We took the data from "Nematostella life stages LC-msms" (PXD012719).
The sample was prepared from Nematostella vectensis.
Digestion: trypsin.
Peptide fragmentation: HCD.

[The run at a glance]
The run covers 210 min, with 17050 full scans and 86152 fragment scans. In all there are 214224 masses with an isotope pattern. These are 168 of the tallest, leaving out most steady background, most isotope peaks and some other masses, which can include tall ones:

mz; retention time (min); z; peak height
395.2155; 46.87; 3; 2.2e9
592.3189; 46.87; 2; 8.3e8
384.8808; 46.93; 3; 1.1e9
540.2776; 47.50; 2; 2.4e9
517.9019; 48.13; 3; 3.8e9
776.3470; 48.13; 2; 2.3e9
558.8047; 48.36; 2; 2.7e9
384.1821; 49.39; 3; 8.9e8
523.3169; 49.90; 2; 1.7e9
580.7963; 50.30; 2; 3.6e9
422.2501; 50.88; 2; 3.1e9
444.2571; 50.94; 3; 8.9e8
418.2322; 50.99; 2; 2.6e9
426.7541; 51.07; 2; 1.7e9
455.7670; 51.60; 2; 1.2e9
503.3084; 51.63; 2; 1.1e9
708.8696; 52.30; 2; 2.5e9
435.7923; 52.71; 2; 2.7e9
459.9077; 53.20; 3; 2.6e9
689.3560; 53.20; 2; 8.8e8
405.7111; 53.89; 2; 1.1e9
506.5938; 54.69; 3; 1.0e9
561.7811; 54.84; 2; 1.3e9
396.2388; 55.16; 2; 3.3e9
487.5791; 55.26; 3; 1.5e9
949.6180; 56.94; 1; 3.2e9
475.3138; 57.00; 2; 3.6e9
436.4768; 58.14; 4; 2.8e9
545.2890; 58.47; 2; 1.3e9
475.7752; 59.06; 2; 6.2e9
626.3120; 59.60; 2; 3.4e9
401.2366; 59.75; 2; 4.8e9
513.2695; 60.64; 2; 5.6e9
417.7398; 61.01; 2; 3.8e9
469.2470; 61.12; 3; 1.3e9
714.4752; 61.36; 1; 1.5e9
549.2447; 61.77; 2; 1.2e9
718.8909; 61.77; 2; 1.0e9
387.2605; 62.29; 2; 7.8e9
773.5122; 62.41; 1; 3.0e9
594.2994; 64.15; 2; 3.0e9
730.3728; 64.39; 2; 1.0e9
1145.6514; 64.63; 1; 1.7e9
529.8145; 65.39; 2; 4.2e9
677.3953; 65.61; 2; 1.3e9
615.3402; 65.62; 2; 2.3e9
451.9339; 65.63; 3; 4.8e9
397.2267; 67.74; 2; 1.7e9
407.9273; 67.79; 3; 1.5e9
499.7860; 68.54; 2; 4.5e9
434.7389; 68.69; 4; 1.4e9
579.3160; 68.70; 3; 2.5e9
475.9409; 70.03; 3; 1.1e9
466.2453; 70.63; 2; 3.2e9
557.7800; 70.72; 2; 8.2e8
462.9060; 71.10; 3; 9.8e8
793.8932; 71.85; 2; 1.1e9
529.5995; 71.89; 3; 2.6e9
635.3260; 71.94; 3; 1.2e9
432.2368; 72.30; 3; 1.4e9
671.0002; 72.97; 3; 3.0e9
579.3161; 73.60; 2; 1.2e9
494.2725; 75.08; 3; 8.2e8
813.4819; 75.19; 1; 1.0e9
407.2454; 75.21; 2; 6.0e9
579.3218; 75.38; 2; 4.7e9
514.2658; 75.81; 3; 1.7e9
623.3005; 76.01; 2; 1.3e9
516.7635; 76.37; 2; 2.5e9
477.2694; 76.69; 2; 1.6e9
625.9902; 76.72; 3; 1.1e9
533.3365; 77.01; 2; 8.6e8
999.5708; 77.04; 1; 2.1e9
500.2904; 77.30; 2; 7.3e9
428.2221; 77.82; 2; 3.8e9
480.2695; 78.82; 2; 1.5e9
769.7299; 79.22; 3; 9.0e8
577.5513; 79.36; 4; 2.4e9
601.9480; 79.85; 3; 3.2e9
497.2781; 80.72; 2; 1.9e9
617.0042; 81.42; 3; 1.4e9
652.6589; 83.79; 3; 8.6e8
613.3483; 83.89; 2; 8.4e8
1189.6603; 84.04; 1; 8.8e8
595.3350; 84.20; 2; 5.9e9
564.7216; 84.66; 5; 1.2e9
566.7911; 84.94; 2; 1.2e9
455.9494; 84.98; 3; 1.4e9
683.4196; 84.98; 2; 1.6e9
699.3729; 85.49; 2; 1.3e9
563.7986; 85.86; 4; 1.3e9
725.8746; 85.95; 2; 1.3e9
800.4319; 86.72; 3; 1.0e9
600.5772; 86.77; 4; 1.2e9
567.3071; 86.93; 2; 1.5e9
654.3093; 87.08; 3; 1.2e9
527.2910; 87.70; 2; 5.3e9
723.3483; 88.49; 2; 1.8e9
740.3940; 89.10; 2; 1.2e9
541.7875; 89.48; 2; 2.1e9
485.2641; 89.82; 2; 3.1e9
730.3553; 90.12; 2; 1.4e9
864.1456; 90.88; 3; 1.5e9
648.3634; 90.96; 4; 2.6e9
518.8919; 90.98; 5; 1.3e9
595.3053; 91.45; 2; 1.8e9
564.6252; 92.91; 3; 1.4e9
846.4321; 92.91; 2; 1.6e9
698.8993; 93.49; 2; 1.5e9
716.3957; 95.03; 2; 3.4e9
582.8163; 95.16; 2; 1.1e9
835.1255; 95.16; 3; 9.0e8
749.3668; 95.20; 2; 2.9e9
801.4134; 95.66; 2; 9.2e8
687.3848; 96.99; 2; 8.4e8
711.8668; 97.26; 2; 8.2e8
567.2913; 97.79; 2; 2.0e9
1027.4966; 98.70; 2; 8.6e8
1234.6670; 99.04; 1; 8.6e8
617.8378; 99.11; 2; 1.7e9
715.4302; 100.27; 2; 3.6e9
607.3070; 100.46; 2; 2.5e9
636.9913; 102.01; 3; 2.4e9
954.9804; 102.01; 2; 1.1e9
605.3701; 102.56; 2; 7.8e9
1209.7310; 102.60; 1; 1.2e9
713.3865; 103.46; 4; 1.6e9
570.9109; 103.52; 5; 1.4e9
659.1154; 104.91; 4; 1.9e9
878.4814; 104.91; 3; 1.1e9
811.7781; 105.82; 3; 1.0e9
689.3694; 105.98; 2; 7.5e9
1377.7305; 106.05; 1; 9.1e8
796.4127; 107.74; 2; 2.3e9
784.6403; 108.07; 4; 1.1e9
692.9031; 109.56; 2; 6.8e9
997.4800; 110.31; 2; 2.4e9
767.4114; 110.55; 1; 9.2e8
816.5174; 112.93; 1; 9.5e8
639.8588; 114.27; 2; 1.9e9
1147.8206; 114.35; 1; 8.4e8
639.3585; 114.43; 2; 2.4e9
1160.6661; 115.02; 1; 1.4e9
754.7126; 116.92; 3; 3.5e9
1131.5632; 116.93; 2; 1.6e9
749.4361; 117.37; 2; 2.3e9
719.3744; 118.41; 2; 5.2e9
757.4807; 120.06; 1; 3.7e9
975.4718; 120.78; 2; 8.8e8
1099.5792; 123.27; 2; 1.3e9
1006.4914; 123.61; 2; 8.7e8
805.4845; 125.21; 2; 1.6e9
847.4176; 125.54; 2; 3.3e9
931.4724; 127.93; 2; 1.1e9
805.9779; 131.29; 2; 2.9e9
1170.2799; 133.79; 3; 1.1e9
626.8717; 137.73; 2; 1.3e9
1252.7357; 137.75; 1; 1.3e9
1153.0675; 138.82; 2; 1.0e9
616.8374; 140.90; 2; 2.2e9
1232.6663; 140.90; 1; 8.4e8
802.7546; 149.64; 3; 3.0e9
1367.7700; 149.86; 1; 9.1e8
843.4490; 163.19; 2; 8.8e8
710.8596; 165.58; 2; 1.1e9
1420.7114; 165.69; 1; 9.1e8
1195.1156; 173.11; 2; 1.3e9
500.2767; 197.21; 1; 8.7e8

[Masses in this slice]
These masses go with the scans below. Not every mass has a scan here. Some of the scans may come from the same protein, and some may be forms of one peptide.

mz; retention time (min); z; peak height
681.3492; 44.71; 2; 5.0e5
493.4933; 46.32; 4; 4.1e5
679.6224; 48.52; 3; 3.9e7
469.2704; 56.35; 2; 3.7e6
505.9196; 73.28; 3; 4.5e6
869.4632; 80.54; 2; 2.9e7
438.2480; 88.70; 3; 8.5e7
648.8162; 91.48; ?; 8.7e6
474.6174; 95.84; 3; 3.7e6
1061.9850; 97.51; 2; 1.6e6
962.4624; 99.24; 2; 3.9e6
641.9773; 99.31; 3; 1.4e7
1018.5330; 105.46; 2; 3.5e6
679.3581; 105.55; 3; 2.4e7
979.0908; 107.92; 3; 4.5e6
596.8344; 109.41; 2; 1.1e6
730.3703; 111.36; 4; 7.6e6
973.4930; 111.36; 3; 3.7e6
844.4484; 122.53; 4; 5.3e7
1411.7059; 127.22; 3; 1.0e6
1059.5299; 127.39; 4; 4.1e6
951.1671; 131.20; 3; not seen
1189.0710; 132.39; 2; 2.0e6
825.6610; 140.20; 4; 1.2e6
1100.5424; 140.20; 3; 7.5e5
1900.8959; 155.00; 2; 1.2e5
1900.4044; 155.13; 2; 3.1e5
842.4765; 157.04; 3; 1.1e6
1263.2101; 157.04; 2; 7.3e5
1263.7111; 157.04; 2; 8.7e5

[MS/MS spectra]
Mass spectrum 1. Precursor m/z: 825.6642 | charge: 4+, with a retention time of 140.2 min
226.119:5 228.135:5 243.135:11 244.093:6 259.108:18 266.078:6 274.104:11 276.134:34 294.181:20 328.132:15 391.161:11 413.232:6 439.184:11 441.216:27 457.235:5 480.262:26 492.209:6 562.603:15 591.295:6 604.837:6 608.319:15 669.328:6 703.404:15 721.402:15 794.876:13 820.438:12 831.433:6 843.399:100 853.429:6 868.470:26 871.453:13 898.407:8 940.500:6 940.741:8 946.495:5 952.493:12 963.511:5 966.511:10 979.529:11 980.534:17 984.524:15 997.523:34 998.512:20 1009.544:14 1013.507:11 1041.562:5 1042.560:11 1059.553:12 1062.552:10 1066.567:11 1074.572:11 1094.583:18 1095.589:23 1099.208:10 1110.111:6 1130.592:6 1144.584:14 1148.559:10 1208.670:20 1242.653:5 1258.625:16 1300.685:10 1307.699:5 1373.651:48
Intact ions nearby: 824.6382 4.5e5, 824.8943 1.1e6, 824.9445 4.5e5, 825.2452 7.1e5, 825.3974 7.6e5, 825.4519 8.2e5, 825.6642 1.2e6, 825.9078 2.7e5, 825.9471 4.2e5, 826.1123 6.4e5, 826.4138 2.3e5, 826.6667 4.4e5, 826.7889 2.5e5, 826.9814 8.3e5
Top candidate: VTIAEVEEIIESGEIPPEDVHLSC[Carbamidomethyl]VYVDR at M+2 (good)
From: Succinyl-CoA:3-ketoacid-coenzyme A transferase (NEMVEDRAFT_v1g180278, A7RNT1)
Peak identities:
843.399,y14^2
984.524,b9
562.603,y14^3
794.876,y13^2
871.453,b8
274.104,ESG internal
439.184,PPED internal
966.511,b9-H2O
1148.559,y9
898.407,y7
853.429,b8-H2O

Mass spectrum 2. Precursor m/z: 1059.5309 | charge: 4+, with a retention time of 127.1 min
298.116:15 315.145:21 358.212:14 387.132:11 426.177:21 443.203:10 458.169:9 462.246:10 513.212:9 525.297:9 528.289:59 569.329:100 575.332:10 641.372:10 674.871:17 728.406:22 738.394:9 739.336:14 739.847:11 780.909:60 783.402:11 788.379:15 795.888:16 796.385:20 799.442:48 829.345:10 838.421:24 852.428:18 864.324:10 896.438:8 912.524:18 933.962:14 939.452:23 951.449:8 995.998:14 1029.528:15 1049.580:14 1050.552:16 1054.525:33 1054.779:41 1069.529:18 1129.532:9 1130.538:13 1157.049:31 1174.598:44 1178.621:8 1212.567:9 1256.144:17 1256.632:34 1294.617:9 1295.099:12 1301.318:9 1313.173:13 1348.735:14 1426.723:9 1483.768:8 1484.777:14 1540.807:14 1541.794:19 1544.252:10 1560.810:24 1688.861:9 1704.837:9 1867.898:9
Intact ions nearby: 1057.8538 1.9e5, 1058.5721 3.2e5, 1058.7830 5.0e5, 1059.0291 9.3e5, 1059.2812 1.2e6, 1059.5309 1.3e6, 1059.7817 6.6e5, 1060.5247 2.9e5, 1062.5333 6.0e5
Top candidate: QWQSTNTSLTPHN[Deamidated]LIYPLFISDDPDGLEHIASLPGQAR at M+2 (fair); alternatively QWQSTNTSLTPHNLIYPLFISDDPDGLEHIASLPGQAR at M+3 (speculative)
From: Delta-aminolevulinic acid dehydratase (NEMVEDRAFT_v1g171543, A7SKC3)
Peak identities for the first candidate:
780.909,y15^2
528.289,y5
799.442,y8
1174.598,y22^2
1054.779,precursor-NH3^4
1054.525,precursor-H2O^4
838.421,y16^2
1560.810,y15
939.452,y18^2
728.406,y7
315.145,b2
426.177,b3-NH3
796.385,b14-H2O^2
912.524,y9
1069.529,y20^2
674.871,y13^2
298.116,b2-NH3
1029.528,y28^3
995.998,y19^2
1348.735,y13
358.212,PLF internal
1049.580,y10
1130.538,b10-H2O M+1
783.402,y22^3
641.372,y6
829.345,b7-NH3
443.203,b3
1426.723,y26^2
1129.532,b10-H2O
525.297,y10^2
1867.898,b16-H2O
513.212,b4-NH3
1704.837,b15-H2O
1178.621,y11

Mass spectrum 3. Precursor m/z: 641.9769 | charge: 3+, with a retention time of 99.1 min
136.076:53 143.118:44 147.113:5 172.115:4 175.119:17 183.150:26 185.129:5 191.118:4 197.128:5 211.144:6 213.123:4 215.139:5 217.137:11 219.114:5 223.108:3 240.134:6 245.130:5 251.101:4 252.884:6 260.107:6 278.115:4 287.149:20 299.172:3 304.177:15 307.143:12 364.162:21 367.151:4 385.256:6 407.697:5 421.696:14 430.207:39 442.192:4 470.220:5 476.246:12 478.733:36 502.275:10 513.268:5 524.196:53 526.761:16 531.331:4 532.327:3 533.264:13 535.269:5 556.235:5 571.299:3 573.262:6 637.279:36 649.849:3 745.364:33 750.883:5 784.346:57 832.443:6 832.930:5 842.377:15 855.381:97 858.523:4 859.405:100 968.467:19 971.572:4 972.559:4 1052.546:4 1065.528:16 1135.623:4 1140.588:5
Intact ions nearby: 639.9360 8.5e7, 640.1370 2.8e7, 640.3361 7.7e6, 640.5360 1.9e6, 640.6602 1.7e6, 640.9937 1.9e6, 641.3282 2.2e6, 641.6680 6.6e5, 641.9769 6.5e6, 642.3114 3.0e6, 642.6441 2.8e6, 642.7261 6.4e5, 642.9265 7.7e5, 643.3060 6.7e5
Top candidate: FRPTQDNPLAFLC[Carbamidomethyl]GC[Carbamidomethyl]K (firm)
From: Iron-binding zinc finger CDGSH type domain-containing protein (NEMVEDRAFT_v1g81828, A7RHW5)
Peak identities:
859.405,b7
855.381,y7
784.346,y6
524.196,y4
430.207,b7^2
637.279,y5
478.733,b8^2
745.364,b6
183.150,PL-CO internal
364.162,y3
287.149,b2-NH3
968.467,y8
1065.528,y9
526.761,b9-NH3^2
842.377,b7-NH3
304.177,b2
421.696,b7-NH3^2
533.264,y9^2
307.143,y2
502.275,b4
211.144,PL internal
470.220,b8-NH3^2
535.269,b9^2
1140.588,b10
185.129,LA internal
219.114,AF internal
556.235,PTQDN internal
147.113,y1
191.118,AF-CO internal
442.192,PTQD internal

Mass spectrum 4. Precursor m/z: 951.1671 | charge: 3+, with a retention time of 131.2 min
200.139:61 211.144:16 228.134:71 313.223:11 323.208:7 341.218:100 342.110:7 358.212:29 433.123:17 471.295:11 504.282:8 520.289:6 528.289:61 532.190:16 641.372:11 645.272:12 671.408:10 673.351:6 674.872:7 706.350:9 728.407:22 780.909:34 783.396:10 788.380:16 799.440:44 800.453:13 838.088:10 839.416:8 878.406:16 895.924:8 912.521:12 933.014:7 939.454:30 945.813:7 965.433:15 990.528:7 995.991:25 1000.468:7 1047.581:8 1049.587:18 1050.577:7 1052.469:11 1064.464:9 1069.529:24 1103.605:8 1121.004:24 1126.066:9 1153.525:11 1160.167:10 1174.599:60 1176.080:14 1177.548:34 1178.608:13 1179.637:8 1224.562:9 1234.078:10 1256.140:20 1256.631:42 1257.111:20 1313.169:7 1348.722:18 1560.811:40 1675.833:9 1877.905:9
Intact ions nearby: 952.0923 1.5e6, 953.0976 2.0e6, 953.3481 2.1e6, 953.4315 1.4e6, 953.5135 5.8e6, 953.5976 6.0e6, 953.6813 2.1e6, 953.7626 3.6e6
Top candidate: NLIYPLFISDDPDGLEHIASLPGQAR (good)
From: Delta-aminolevulinic acid dehydratase (NEMVEDRAFT_v1g171543, A7SKC3)
Peak identities:
341.218,b3
228.134,b2
528.289,y5
200.139,a2
1174.599,y22^2
799.440,y8
1256.631,y23^2 M+1
1560.811,y15
780.909,y15^2
939.454,y18^2
358.212,PLF internal
995.991,y19^2
1069.529,y20^2
728.407,y7
1256.140,y23^2
1348.722,y13
1049.587,y10
211.144,PL internal
912.521,y9
313.223,a3
471.295,PLFI internal
641.372,y6
1126.066,y21^2
1675.833,y16
1877.905,y18
504.282,b4
895.924,y17^2
323.208,b3-H2O
674.872,y13^2
673.351,PLFISD internal

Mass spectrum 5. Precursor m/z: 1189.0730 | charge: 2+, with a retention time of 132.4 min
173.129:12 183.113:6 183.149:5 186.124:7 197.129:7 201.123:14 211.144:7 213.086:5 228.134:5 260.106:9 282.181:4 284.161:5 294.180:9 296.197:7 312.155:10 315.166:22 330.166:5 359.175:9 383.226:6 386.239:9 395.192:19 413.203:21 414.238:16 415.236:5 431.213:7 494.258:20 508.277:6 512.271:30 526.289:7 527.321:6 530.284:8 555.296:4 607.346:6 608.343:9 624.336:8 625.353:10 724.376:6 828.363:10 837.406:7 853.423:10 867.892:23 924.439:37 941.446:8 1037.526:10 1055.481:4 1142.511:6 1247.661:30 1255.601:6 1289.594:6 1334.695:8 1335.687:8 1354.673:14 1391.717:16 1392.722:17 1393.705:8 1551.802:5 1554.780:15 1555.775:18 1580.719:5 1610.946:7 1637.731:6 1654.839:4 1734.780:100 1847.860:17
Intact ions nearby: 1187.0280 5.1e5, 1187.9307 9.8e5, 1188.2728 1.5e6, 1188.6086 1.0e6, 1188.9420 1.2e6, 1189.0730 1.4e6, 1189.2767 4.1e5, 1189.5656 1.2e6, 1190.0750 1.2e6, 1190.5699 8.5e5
Top candidate: ETVTVLPGGSFFSSDESFAMIR (firm)
From: Succinyl-CoA:3-ketoacid-coenzyme A transferase (NEMVEDRAFT_v1g180278, A7RNT1)
Peak identities:
1734.780,y16
924.439,y17^2
512.271,b5-H2O
867.892,y16^2
413.203,b4-H2O
1847.860,y17
201.123,TV internal
173.129,TV-CO internal
853.423,y7
625.353,b6-H2O
312.155,b3-H2O
530.284,b5
211.144,LP internal
431.213,b4
724.376,y6
1142.511,y10
183.113,TV-H2O internal
1637.731,y15
1289.594,y11
330.166,b3
183.149,LP-CO internal
213.086,b2-H2O
1580.719,y14
1055.481,y9

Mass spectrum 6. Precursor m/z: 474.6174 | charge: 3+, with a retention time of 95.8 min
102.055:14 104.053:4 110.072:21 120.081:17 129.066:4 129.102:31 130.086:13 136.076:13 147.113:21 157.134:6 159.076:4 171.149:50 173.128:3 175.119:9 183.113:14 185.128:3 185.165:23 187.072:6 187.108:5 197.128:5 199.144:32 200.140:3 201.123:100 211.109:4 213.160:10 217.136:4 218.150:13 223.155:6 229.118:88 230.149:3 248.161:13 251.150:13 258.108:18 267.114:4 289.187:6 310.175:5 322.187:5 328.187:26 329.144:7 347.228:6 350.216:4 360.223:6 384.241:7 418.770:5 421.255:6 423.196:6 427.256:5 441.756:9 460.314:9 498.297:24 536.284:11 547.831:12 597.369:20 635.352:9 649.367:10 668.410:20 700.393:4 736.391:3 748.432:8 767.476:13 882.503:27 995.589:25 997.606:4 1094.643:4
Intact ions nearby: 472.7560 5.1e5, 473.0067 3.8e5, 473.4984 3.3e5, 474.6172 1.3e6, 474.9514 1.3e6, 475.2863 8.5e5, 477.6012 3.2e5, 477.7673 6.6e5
Top candidate: VEVVLDVAHLVTK (firm)
From: LsmAD domain-containing protein (NEMVEDRAFT_v1g243962, A7SAG3)
Peak identities:
201.123,a2
229.118,b2
171.149,VV-CO internal
199.144,VV internal
129.102,y1-H2O
882.503,y8
328.187,b3
995.589,y9
498.297,y9^2
185.165,VL-CO internal
110.072,imm. H
147.113,y1
597.369,y5
668.410,y6
102.055,imm. E
248.161,y2
767.476,y7
130.086,y1-NH3
251.150,HL internal
547.831,y10^2
213.160,VL internal
460.314,y4
441.756,y8^2
384.241,y7^2
223.155,HL-CO internal
421.255,VAHL internal
423.196,DVAH internal
347.228,y3
322.187,AHL internal
427.256,b4
310.175,b3-H2O
211.109,b2-H2O
350.216,HLV internal
230.149,y2-H2O

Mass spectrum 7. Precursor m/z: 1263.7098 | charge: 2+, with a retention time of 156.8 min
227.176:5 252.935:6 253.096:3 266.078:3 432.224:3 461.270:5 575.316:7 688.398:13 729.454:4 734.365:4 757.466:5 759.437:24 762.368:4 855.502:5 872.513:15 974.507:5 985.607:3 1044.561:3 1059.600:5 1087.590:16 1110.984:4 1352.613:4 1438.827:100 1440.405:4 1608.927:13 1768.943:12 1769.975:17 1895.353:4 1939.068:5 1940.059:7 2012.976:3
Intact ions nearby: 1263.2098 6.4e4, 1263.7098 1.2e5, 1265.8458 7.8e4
Top candidate: LLVGGFGLC[Carbamidomethyl]GIPENLIIALNASGVK at M+1 (firm)
From: a variant or close relative of Succinyl-CoA:3-ketoacid-coenzyme A transferase (NEMVEDRAFT_v1g180278, A7RNT1)
Peak identities:
1438.827,y14
759.437,y8
1087.590,b11
872.513,y9
688.398,y7
1608.927,y16
1768.943,y17
1940.059,y19 M+1
575.316,y6
1059.600,a11
1939.068,y19
461.270,y5
757.466,b8
855.502,y9-NH3
974.507,b10
227.176,b2
985.607,y10

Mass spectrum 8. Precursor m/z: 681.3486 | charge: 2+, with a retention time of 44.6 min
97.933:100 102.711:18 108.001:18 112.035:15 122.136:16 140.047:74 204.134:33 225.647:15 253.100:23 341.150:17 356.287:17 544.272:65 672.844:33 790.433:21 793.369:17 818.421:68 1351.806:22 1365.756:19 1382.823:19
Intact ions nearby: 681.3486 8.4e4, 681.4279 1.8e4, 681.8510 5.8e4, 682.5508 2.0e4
Top candidate: DAAKSAPAFGDRR (speculative)
From: Delta-aminolevulinic acid dehydratase (NEMVEDRAFT_v1g171543, A7SKC3), if the peptide is right
Peak identities:
818.421,y7
544.272,b6
672.844,precursor-NH3^2

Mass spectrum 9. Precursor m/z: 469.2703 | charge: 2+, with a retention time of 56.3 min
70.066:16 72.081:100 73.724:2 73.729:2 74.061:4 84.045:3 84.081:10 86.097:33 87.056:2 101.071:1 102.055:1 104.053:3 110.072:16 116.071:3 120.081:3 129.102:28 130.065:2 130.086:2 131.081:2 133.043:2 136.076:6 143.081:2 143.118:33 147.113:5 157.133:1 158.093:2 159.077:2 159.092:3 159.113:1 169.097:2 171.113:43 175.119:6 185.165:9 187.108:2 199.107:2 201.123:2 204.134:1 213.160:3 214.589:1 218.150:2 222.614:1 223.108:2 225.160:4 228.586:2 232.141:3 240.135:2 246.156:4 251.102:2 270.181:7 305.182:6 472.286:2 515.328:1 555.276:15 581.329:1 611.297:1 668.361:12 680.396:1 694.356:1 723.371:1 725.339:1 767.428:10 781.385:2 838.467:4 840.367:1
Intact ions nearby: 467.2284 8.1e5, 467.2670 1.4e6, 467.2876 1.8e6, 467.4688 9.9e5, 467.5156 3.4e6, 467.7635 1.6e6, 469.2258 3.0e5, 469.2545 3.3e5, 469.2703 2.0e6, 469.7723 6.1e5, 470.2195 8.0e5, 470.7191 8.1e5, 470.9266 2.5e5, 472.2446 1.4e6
Top candidate: VAVLSYSAK (firm)
From: Delta-aminolevulinic acid dehydratase (NEMVEDRAFT_v1g171543, A7SKC3)
Peak identities:
72.081,imm. V
171.113,b2
143.118,a2
86.097,imm. L/I
129.102,y1-H2O
555.276,y5
668.361,y6
767.428,y7
84.081,imm. K-NH3
185.165,VL-CO internal
270.181,b3
136.076,imm. Y
305.182,y3
147.113,y1
838.467,y8
213.160,VL internal
218.150,y2
130.086,y1-NH3
201.123,y2-NH3
251.102,SY internal
223.108,SY-CO internal
159.077,SA internal
131.081,SA-CO internal

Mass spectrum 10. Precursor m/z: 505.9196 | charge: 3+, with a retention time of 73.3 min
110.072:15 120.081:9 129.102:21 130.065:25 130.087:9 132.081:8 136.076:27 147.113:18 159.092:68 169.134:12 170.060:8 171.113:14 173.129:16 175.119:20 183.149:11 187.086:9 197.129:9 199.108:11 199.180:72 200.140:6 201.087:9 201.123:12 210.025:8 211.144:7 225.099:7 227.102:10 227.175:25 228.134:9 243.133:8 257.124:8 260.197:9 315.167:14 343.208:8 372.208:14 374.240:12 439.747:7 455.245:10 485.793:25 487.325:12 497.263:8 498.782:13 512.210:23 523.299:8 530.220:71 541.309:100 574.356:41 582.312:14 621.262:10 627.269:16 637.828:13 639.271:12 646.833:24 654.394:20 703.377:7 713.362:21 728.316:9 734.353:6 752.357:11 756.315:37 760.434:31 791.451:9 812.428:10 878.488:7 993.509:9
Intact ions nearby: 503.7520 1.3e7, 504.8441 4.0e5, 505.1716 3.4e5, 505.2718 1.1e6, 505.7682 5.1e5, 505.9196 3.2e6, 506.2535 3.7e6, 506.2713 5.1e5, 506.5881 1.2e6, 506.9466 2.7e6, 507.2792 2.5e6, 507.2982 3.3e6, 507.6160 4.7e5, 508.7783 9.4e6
Top candidate: unassigned

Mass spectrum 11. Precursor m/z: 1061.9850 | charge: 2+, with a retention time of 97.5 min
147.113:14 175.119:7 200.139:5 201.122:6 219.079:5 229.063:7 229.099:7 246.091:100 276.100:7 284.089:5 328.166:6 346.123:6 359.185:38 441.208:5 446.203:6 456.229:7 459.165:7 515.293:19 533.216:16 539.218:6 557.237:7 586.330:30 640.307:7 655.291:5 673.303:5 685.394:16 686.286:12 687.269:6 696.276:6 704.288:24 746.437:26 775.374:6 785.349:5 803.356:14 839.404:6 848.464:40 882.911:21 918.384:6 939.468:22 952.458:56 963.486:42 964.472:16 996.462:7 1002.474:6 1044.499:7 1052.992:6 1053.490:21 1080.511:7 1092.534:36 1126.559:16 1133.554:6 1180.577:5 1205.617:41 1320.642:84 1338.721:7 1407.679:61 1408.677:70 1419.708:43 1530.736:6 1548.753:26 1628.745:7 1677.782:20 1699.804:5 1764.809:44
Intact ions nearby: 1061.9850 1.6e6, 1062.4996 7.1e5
Top candidate: SMGFAGYPMVQPSQAQMYK at M+2 (good)
From: LsmAD domain-containing protein (NEMVEDRAFT_v1g243962, A7SAG3)
Peak identities:
1408.677,y12 M+1
1407.679,y12
952.458,y8
533.216,b6-H2O
147.113,y1
640.307,y5
276.100,b3
1080.511,y9
696.276,b7-H2O
219.079,b2
441.208,y3

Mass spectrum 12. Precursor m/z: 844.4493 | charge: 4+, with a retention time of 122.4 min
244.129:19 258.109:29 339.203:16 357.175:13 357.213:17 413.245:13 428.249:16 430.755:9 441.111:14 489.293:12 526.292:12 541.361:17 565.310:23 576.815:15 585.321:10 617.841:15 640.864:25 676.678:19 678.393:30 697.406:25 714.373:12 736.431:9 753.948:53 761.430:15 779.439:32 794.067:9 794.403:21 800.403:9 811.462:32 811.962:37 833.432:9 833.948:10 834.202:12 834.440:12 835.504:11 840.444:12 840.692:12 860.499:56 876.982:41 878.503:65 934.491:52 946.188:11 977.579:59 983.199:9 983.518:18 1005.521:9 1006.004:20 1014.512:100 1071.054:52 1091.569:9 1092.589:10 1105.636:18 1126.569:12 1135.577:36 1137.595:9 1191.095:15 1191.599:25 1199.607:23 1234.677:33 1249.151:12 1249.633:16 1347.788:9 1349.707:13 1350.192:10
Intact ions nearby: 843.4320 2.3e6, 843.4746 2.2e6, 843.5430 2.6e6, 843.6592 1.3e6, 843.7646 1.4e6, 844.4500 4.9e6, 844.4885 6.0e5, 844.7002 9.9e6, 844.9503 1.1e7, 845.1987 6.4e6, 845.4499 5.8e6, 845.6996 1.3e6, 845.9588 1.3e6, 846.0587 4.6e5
Top candidate: no reliable match

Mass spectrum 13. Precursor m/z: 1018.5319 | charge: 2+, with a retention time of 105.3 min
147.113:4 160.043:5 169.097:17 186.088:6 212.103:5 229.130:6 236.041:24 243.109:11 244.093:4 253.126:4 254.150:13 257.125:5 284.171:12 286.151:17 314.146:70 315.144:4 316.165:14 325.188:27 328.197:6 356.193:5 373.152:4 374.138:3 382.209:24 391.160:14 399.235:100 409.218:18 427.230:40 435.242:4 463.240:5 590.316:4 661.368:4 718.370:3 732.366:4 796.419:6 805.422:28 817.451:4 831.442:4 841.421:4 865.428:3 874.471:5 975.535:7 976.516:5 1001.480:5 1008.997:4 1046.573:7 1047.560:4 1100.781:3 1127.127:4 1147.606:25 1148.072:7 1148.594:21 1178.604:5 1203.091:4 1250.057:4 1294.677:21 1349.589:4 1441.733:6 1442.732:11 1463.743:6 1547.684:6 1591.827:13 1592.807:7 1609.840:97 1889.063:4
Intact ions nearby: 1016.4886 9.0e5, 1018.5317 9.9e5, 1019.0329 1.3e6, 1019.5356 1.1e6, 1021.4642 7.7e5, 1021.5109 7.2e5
Top candidate: AGGAGIPAFFTATGYGTLVHK (firm)
From: Succinyl-CoA:3-ketoacid-coenzyme A transferase (NEMVEDRAFT_v1g180278, A7RNT1)
Peak identities:
399.235,a6
1609.840,y15
314.146,b5
427.230,b6
805.422,y15^2
1147.606,y11
1294.677,y12
409.218,b6-H2O
169.097,PA internal
286.151,a5
316.165,PAF internal
1591.827,y15-H2O
284.171,y2
243.109,GGAG internal
975.535,y9
1046.573,y10
1592.807,y15-NH3
1441.733,y13
186.088,b3
796.419,y15-H2O^2
229.130,a4
874.471,y8
257.125,b4
817.451,y7
147.113,y1

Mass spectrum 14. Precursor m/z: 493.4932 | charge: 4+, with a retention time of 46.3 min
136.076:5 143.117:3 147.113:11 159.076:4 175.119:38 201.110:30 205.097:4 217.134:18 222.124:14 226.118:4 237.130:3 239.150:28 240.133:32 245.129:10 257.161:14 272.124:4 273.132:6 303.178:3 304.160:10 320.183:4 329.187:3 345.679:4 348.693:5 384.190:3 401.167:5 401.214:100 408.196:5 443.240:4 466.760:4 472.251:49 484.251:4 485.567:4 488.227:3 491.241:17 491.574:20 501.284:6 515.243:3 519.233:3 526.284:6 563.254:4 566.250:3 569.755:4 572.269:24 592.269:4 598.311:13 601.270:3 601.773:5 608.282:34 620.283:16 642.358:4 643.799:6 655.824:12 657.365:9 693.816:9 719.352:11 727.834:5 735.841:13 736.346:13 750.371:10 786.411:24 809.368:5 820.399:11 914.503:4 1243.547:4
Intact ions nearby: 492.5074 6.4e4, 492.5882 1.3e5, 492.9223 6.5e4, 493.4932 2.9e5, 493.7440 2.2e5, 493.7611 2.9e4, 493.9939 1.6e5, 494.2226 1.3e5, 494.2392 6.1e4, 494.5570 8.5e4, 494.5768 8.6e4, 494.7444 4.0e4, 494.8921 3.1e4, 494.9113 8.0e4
Top candidate: KQPFC[Carbamidomethyl]DGSHKGSGIAPER (firm)
From: Iron-binding zinc finger CDGSH type domain-containing protein (NEMVEDRAFT_v1g81828, A7RHW5)
Peak identities:
401.214,y3
472.251,y4
175.119,y1
240.133,b2-NH3
201.110,y3^2
239.150,b2-H2O
572.269,y16^3
786.411,y8
217.134,PF-CO internal
257.161,b2
736.346,y14^2 M+1
598.311,y12^2
735.841,y14^2
655.824,y13^2
245.129,PF internal
304.160,y2
693.816,b13^2
526.284,y10^2
501.284,b4
809.368,y15^2
914.503,y9
642.358,y6
226.118,QP internal
484.251,b4-NH3
384.190,y3-NH3

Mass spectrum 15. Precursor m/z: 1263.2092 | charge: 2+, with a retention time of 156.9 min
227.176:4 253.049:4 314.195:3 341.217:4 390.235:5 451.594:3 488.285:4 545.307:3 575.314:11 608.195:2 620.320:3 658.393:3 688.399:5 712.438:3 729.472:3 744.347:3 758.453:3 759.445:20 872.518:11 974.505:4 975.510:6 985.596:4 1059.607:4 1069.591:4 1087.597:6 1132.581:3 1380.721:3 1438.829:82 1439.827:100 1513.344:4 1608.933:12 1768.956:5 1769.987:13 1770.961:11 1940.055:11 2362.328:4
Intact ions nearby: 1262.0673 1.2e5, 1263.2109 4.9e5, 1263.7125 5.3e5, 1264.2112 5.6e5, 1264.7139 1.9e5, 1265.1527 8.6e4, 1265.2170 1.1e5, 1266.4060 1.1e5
Top candidate: LLVGGFGLC[Carbamidomethyl]GIPENLIIALNASGVK (good)
From: a variant or close relative of Succinyl-CoA:3-ketoacid-coenzyme A transferase (NEMVEDRAFT_v1g180278, A7RNT1)
Peak identities:
1439.827,y14 M+1
1438.829,y14
1608.933,y16
575.314,y6
872.518,y9
1087.597,b11
390.235,y4
1768.956,y17
688.399,y7
1069.591,b11-H2O
227.176,b2
974.505,b10
1059.607,a11
341.217,NLI internal
985.596,y10

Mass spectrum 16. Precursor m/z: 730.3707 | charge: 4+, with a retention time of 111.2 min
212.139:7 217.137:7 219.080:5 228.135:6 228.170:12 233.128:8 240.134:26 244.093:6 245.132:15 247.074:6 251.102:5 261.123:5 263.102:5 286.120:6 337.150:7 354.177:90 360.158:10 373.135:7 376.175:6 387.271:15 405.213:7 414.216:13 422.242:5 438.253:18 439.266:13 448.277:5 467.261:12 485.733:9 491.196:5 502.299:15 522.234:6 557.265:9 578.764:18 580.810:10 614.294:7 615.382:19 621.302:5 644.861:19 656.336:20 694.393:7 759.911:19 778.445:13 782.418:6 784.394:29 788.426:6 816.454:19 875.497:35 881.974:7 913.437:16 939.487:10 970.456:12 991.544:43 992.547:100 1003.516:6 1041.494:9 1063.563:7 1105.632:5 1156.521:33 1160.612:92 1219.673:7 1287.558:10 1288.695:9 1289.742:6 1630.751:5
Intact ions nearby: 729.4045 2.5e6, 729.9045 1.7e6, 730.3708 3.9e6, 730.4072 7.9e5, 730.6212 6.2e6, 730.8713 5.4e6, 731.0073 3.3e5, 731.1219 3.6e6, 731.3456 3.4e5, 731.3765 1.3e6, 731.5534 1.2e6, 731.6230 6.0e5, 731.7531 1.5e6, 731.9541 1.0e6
Top candidate: AVDRDVQEGADMLMVKPGMPYLDIVR (firm)
From: Delta-aminolevulinic acid dehydratase (NEMVEDRAFT_v1g171543, A7SKC3)
Peak identities:
1160.612,y10
875.497,y7
1156.521,b11
784.394,b7
656.336,b6
644.861,y11^2
759.911,y13^2
816.454,y14^2
615.382,y5
438.253,y7^2
578.764,b11^2
913.437,b8
387.271,y3
502.299,y4
245.132,ML internal
778.445,y6
414.216,KPGM internal
970.456,b9
228.170,VK internal
1287.558,b12
939.487,y16^2
580.810,y10^2
360.158,DML internal
557.265,b5
485.733,b9^2
1041.494,b10
1288.695,y11
233.128,PY-CO internal
1063.563,y9
217.137,ML-CO internal
881.974,y15^2
694.393,y12^2
373.135,EGAD internal
228.135,VQ internal
244.093,GAD internal
286.120,PGM internal
1003.516,y18^2
376.175,MLM internal
247.074,DM internal
261.123,PY internal
219.080,DM-CO internal
491.196,DMLM internal
1630.751,b15

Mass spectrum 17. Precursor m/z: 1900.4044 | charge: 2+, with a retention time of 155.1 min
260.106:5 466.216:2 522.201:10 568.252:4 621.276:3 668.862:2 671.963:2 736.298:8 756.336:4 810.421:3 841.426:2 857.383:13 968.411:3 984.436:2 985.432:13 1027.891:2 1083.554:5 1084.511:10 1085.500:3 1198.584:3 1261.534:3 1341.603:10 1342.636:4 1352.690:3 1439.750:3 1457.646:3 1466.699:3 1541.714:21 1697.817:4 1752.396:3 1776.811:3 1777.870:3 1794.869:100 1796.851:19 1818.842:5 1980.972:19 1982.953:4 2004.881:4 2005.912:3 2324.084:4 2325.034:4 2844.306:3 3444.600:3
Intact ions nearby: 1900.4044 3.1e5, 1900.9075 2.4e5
Top candidate: C[Carbamidomethyl]VFDVDPEEGLTLTELWPGVSIQEVQTSTGC[Carbamidomethyl]GFK at M+1 (good)
From: Succinyl-CoA:3-ketoacid-coenzyme A transferase (NEMVEDRAFT_v1g180278, A7RNT1)
Peak identities:
1794.869,y17
1541.714,y14
1980.972,y18
857.383,y8
985.432,y9
1084.511,y10
1341.603,y12
522.201,b4
736.298,b6
260.106,b2
1818.842,b16
756.336,y7
1697.817,y16
568.252,y5
968.411,y9-NH3
1457.646,b13-H2O
1261.534,b11
621.276,b5

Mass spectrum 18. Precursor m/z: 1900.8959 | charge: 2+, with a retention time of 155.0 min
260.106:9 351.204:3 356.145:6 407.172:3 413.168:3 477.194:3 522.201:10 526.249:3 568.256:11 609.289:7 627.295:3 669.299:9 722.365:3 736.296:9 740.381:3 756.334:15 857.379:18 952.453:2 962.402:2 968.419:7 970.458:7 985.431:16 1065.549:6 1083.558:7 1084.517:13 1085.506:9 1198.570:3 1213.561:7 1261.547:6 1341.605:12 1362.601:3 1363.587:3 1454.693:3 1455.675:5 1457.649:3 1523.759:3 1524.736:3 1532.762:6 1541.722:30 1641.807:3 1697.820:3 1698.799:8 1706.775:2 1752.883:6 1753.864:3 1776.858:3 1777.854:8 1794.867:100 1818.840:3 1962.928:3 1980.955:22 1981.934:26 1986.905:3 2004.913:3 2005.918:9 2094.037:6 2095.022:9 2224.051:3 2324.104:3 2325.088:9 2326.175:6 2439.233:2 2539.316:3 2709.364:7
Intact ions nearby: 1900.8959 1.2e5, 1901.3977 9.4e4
Top candidate: C[Carbamidomethyl]VFDVDPEEGLTLTELWPGVSIQEVQTSTGC[Carbamidomethyl]GFK at M+2 (firm)
From: Succinyl-CoA:3-ketoacid-coenzyme A transferase (NEMVEDRAFT_v1g180278, A7RNT1)
Peak identities:
1794.867,y17
1541.722,y14
1980.955,y18
857.379,y8
985.431,y9
756.334,y7
1084.517,y10
1341.605,y12
568.256,y5
522.201,b4
260.106,b2
669.299,y6
736.296,b6
2005.918,b17 M+1
2325.088,y21 M+1
1777.854,y17-NH3
1213.561,y11
968.419,y9-NH3
1261.547,b11
2094.037,y19
356.145,PEE internal
1454.693,y13
526.249,PEEGL internal
2324.104,y21
627.295,PEEGLT internal
1986.905,b17-H2O
413.168,PEEG internal
1362.601,b12
1776.858,y17-H2O
1818.840,b16
1962.928,y18-H2O
1523.759,y28-NH3^2
2004.913,b17
1697.820,y16
1457.649,b13-H2O
351.204,y3
477.194,FDVD internal
407.172,b3
962.402,b8

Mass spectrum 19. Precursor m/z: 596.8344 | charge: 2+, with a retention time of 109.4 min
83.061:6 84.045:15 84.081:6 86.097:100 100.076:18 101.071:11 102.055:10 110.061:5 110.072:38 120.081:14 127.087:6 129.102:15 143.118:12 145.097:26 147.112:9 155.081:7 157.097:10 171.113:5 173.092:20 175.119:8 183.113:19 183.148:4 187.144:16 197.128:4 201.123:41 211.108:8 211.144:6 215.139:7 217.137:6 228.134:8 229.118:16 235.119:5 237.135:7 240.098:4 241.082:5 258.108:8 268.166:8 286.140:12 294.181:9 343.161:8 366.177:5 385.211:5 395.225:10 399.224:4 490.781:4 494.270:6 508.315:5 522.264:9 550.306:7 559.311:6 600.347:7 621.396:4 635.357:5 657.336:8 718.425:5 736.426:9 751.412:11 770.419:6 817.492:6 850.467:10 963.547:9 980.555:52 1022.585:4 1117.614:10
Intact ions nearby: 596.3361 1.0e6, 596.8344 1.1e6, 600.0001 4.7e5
Top candidate: EVLNDLLTFK at M+1 (firm)
From: LsmAD domain-containing protein (NEMVEDRAFT_v1g243962, A7SAG3)
Peak identities:
86.097,imm. L/I
201.123,a2
229.118,b2
84.045,imm. E-H2O
129.102,y1-H2O
120.081,imm. F
395.225,y3
850.467,y7
102.055,a1
963.547,y8
294.181,y2
736.426,y6
147.112,y1
343.161,LND internal
211.108,b2-H2O
84.081,imm. K-NH3
508.315,y4
621.396,y5

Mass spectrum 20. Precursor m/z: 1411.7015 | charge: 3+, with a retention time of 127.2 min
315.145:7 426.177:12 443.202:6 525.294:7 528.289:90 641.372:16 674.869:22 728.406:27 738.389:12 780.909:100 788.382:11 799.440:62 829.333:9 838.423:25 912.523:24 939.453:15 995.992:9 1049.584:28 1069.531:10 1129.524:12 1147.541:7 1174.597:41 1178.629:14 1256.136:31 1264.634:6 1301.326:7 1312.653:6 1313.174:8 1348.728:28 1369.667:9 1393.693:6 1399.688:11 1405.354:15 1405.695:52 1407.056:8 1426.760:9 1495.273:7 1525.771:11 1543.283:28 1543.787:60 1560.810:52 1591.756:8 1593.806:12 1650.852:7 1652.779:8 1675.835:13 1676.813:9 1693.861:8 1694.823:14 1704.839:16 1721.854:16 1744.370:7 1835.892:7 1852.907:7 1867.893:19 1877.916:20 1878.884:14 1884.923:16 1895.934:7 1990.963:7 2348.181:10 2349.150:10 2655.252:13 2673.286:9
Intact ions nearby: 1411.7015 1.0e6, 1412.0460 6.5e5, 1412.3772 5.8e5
Top candidate: QWQSTNTSLTPHNLIYPLFISDDPDGLEHIASLPGQAR at M+1 (firm)
From: Delta-aminolevulinic acid dehydratase (NEMVEDRAFT_v1g171543, A7SKC3)
Peak identities:
780.909,y15^2
528.289,y5
799.440,y8
1543.787,y15-NH3
1560.810,y15
1405.695,precursor-NH3^3
1174.597,y22^2
1256.136,y23^2
1049.584,y10
1348.728,y13
1543.283,y28^2
728.406,y7
838.423,y16^2
912.523,y9
674.869,y13^2
1877.916,y18
1867.893,b16-NH3
1704.839,b15-NH3
1884.923,b16
641.372,y6
1721.854,b15
1405.354,precursor-H2O^3
939.453,y18^2
1178.629,y11
1675.835,y16
2655.252,b23-NH3
1129.524,b10-H2O
1593.806,y29^2
738.389,PHNLIY internal
426.177,b3-NH3
2348.181,y22
1069.531,y20^2
995.992,y19^2
1693.861,y31^2
1591.756,b14-NH3
525.294,y10^2
315.145,b2
1990.963,y19
1852.907,b33^2
1147.541,b10
1312.653,y24^2
443.202,b3

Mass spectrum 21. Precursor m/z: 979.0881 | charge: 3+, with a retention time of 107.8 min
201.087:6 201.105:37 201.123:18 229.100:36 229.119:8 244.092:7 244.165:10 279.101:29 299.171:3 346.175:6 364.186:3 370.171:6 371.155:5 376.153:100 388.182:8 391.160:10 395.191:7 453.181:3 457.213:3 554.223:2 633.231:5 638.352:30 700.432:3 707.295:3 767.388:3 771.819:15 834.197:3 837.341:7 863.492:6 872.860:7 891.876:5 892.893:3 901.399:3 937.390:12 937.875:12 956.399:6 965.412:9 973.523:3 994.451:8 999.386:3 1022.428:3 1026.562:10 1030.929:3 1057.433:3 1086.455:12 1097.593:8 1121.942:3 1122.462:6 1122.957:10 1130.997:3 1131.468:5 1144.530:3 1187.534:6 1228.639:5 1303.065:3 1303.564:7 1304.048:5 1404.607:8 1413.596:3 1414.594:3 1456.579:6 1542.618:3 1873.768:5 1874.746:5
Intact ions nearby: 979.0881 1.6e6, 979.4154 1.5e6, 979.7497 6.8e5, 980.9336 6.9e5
Top candidate: QTGTPPYC[Carbamidomethyl]DGTHASPMVEMAEIGQPME at M+1 (tentative)
From: Iron-binding zinc finger CDGSH type domain-containing protein (NEMVEDRAFT_v1g81828, A7RHW5), if the peptide is right
Peak identities:
376.153,y3
279.101,y2
1086.455,y20-H2O^2
1122.957,b21-NH3^2 M+1
965.412,b18^2
388.182,b4
370.171,b4-H2O
956.399,b18-H2O^2
1456.579,b14-NH3
1122.462,b21-NH3^2
371.155,b4-NH3
633.231,PPYC[Carbamidomethyl]D internal
891.876,b17-H2O^2
1057.433,b20-H2O^2
457.213,PMVE internal
299.171,IGQ internal
1030.929,b19^2

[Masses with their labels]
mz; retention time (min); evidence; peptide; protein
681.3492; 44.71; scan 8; DAAKSAPAFGDRR (only a guess); Delta-aminolevulinic acid dehydratase (A7SKC3), if the peptide is right
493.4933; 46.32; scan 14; KQPFC[Carbamidomethyl]DGSHKGSGIAPER; Iron-binding zinc finger CDGSH type domain-containing protein (A7RHW5)
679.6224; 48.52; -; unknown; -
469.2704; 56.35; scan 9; VAVLSYSAK; Delta-aminolevulinic acid dehydratase (A7SKC3)
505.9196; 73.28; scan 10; unknown; -
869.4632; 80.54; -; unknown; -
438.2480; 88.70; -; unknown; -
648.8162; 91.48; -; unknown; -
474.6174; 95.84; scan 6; VEVVLDVAHLVTK; LsmAD domain-containing protein (A7SAG3)
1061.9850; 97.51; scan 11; SMGFAGYPMVQPSQAQMYK at M+2; LsmAD domain-containing protein (A7SAG3)
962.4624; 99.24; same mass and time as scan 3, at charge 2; FRPTQDNPLAFLC[Carbamidomethyl]GC[Carbamidomethyl]K; Iron-binding zinc finger CDGSH type domain-containing protein (A7RHW5)
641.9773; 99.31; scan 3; FRPTQDNPLAFLC[Carbamidomethyl]GC[Carbamidomethyl]K; Iron-binding zinc finger CDGSH type domain-containing protein (A7RHW5)
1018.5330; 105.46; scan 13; AGGAGIPAFFTATGYGTLVHK; Succinyl-CoA:3-ketoacid-coenzyme A transferase (A7RNT1)
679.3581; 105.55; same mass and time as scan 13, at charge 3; AGGAGIPAFFTATGYGTLVHK; Succinyl-CoA:3-ketoacid-coenzyme A transferase (A7RNT1)
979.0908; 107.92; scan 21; QTGTPPYC[Carbamidomethyl]DGTHASPMVEMAEIGQPME at M+1 (uncertain); Iron-binding zinc finger CDGSH type domain-containing protein (A7RHW5), if the peptide is right
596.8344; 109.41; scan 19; EVLNDLLTFK at M+1; LsmAD domain-containing protein (A7SAG3)
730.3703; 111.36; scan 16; AVDRDVQEGADMLMVKPGMPYLDIVR; Delta-aminolevulinic acid dehydratase (A7SKC3)
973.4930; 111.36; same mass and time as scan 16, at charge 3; AVDRDVQEGADMLMVKPGMPYLDIVR; Delta-aminolevulinic acid dehydratase (A7SKC3)
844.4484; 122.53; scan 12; unknown; -
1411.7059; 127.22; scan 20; QWQSTNTSLTPHNLIYPLFISDDPDGLEHIASLPGQAR at M+1; Delta-aminolevulinic acid dehydratase (A7SKC3)
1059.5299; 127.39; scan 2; QWQSTNTSLTPHN[Deamidated]LIYPLFISDDPDGLEHIASLPGQAR at M+2 (uncertain); Delta-aminolevulinic acid dehydratase (A7SKC3)
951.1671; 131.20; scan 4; NLIYPLFISDDPDGLEHIASLPGQAR; Delta-aminolevulinic acid dehydratase (A7SKC3)
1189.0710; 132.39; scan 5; ETVTVLPGGSFFSSDESFAMIR; Succinyl-CoA:3-ketoacid-coenzyme A transferase (A7RNT1)
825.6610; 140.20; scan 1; VTIAEVEEIIESGEIPPEDVHLSC[Carbamidomethyl]VYVDR at M+2; Succinyl-CoA:3-ketoacid-coenzyme A transferase (A7RNT1)
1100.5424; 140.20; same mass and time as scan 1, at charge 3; VTIAEVEEIIESGEIPPEDVHLSC[Carbamidomethyl]VYVDR at M+2; Succinyl-CoA:3-ketoacid-coenzyme A transferase (A7RNT1)
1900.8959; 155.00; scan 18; C[Carbamidomethyl]VFDVDPEEGLTLTELWPGVSIQEVQTSTGC[Carbamidomethyl]GFK at M+2; Succinyl-CoA:3-ketoacid-coenzyme A transferase (A7RNT1)
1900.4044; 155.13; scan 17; C[Carbamidomethyl]VFDVDPEEGLTLTELWPGVSIQEVQTSTGC[Carbamidomethyl]GFK at M+1; Succinyl-CoA:3-ketoacid-coenzyme A transferase (A7RNT1)
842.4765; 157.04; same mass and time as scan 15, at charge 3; LLVGGFGLC[Carbamidomethyl]GIPENLIIALNASGVK; a variant or close relative of Succinyl-CoA:3-ketoacid-coenzyme A transferase (A7RNT1)
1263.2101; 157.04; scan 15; LLVGGFGLC[Carbamidomethyl]GIPENLIIALNASGVK; a variant or close relative of Succinyl-CoA:3-ketoacid-coenzyme A transferase (A7RNT1)
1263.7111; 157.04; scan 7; LLVGGFGLC[Carbamidomethyl]GIPENLIIALNASGVK at M+1; a variant or close relative of Succinyl-CoA:3-ketoacid-coenzyme A transferase (A7RNT1)

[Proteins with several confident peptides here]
- Scans 1, 5, 7, 13, 15, 17 and 18: 5 peptides of Succinyl-CoA:3-ketoacid-coenzyme A transferase (NEMVEDRAFT_v1g180278, A7RNT1) or of its close relatives.
- Scans 2, 4, 9, 16 and 20: 4 peptides of Delta-aminolevulinic acid dehydratase (NEMVEDRAFT_v1g171543, A7SKC3). These scans cover residues 20-57, 193-201 and 239-264 of its 321 residues. Scan 8 may belong here too.
- Scans 3 and 14: 2 peptides of Iron-binding zinc finger CDGSH type domain-containing protein (NEMVEDRAFT_v1g81828, A7RHW5). These scans cover residues 22-55 of its 82 residues. Scan 21 may belong here too.
- Scans 6, 11 and 19: 3 peptides of LsmAD domain-containing protein (NEMVEDRAFT_v1g243962, A7SAG3). These scans cover residues 81-93, 452-461 and 591-609 of its 843 residues.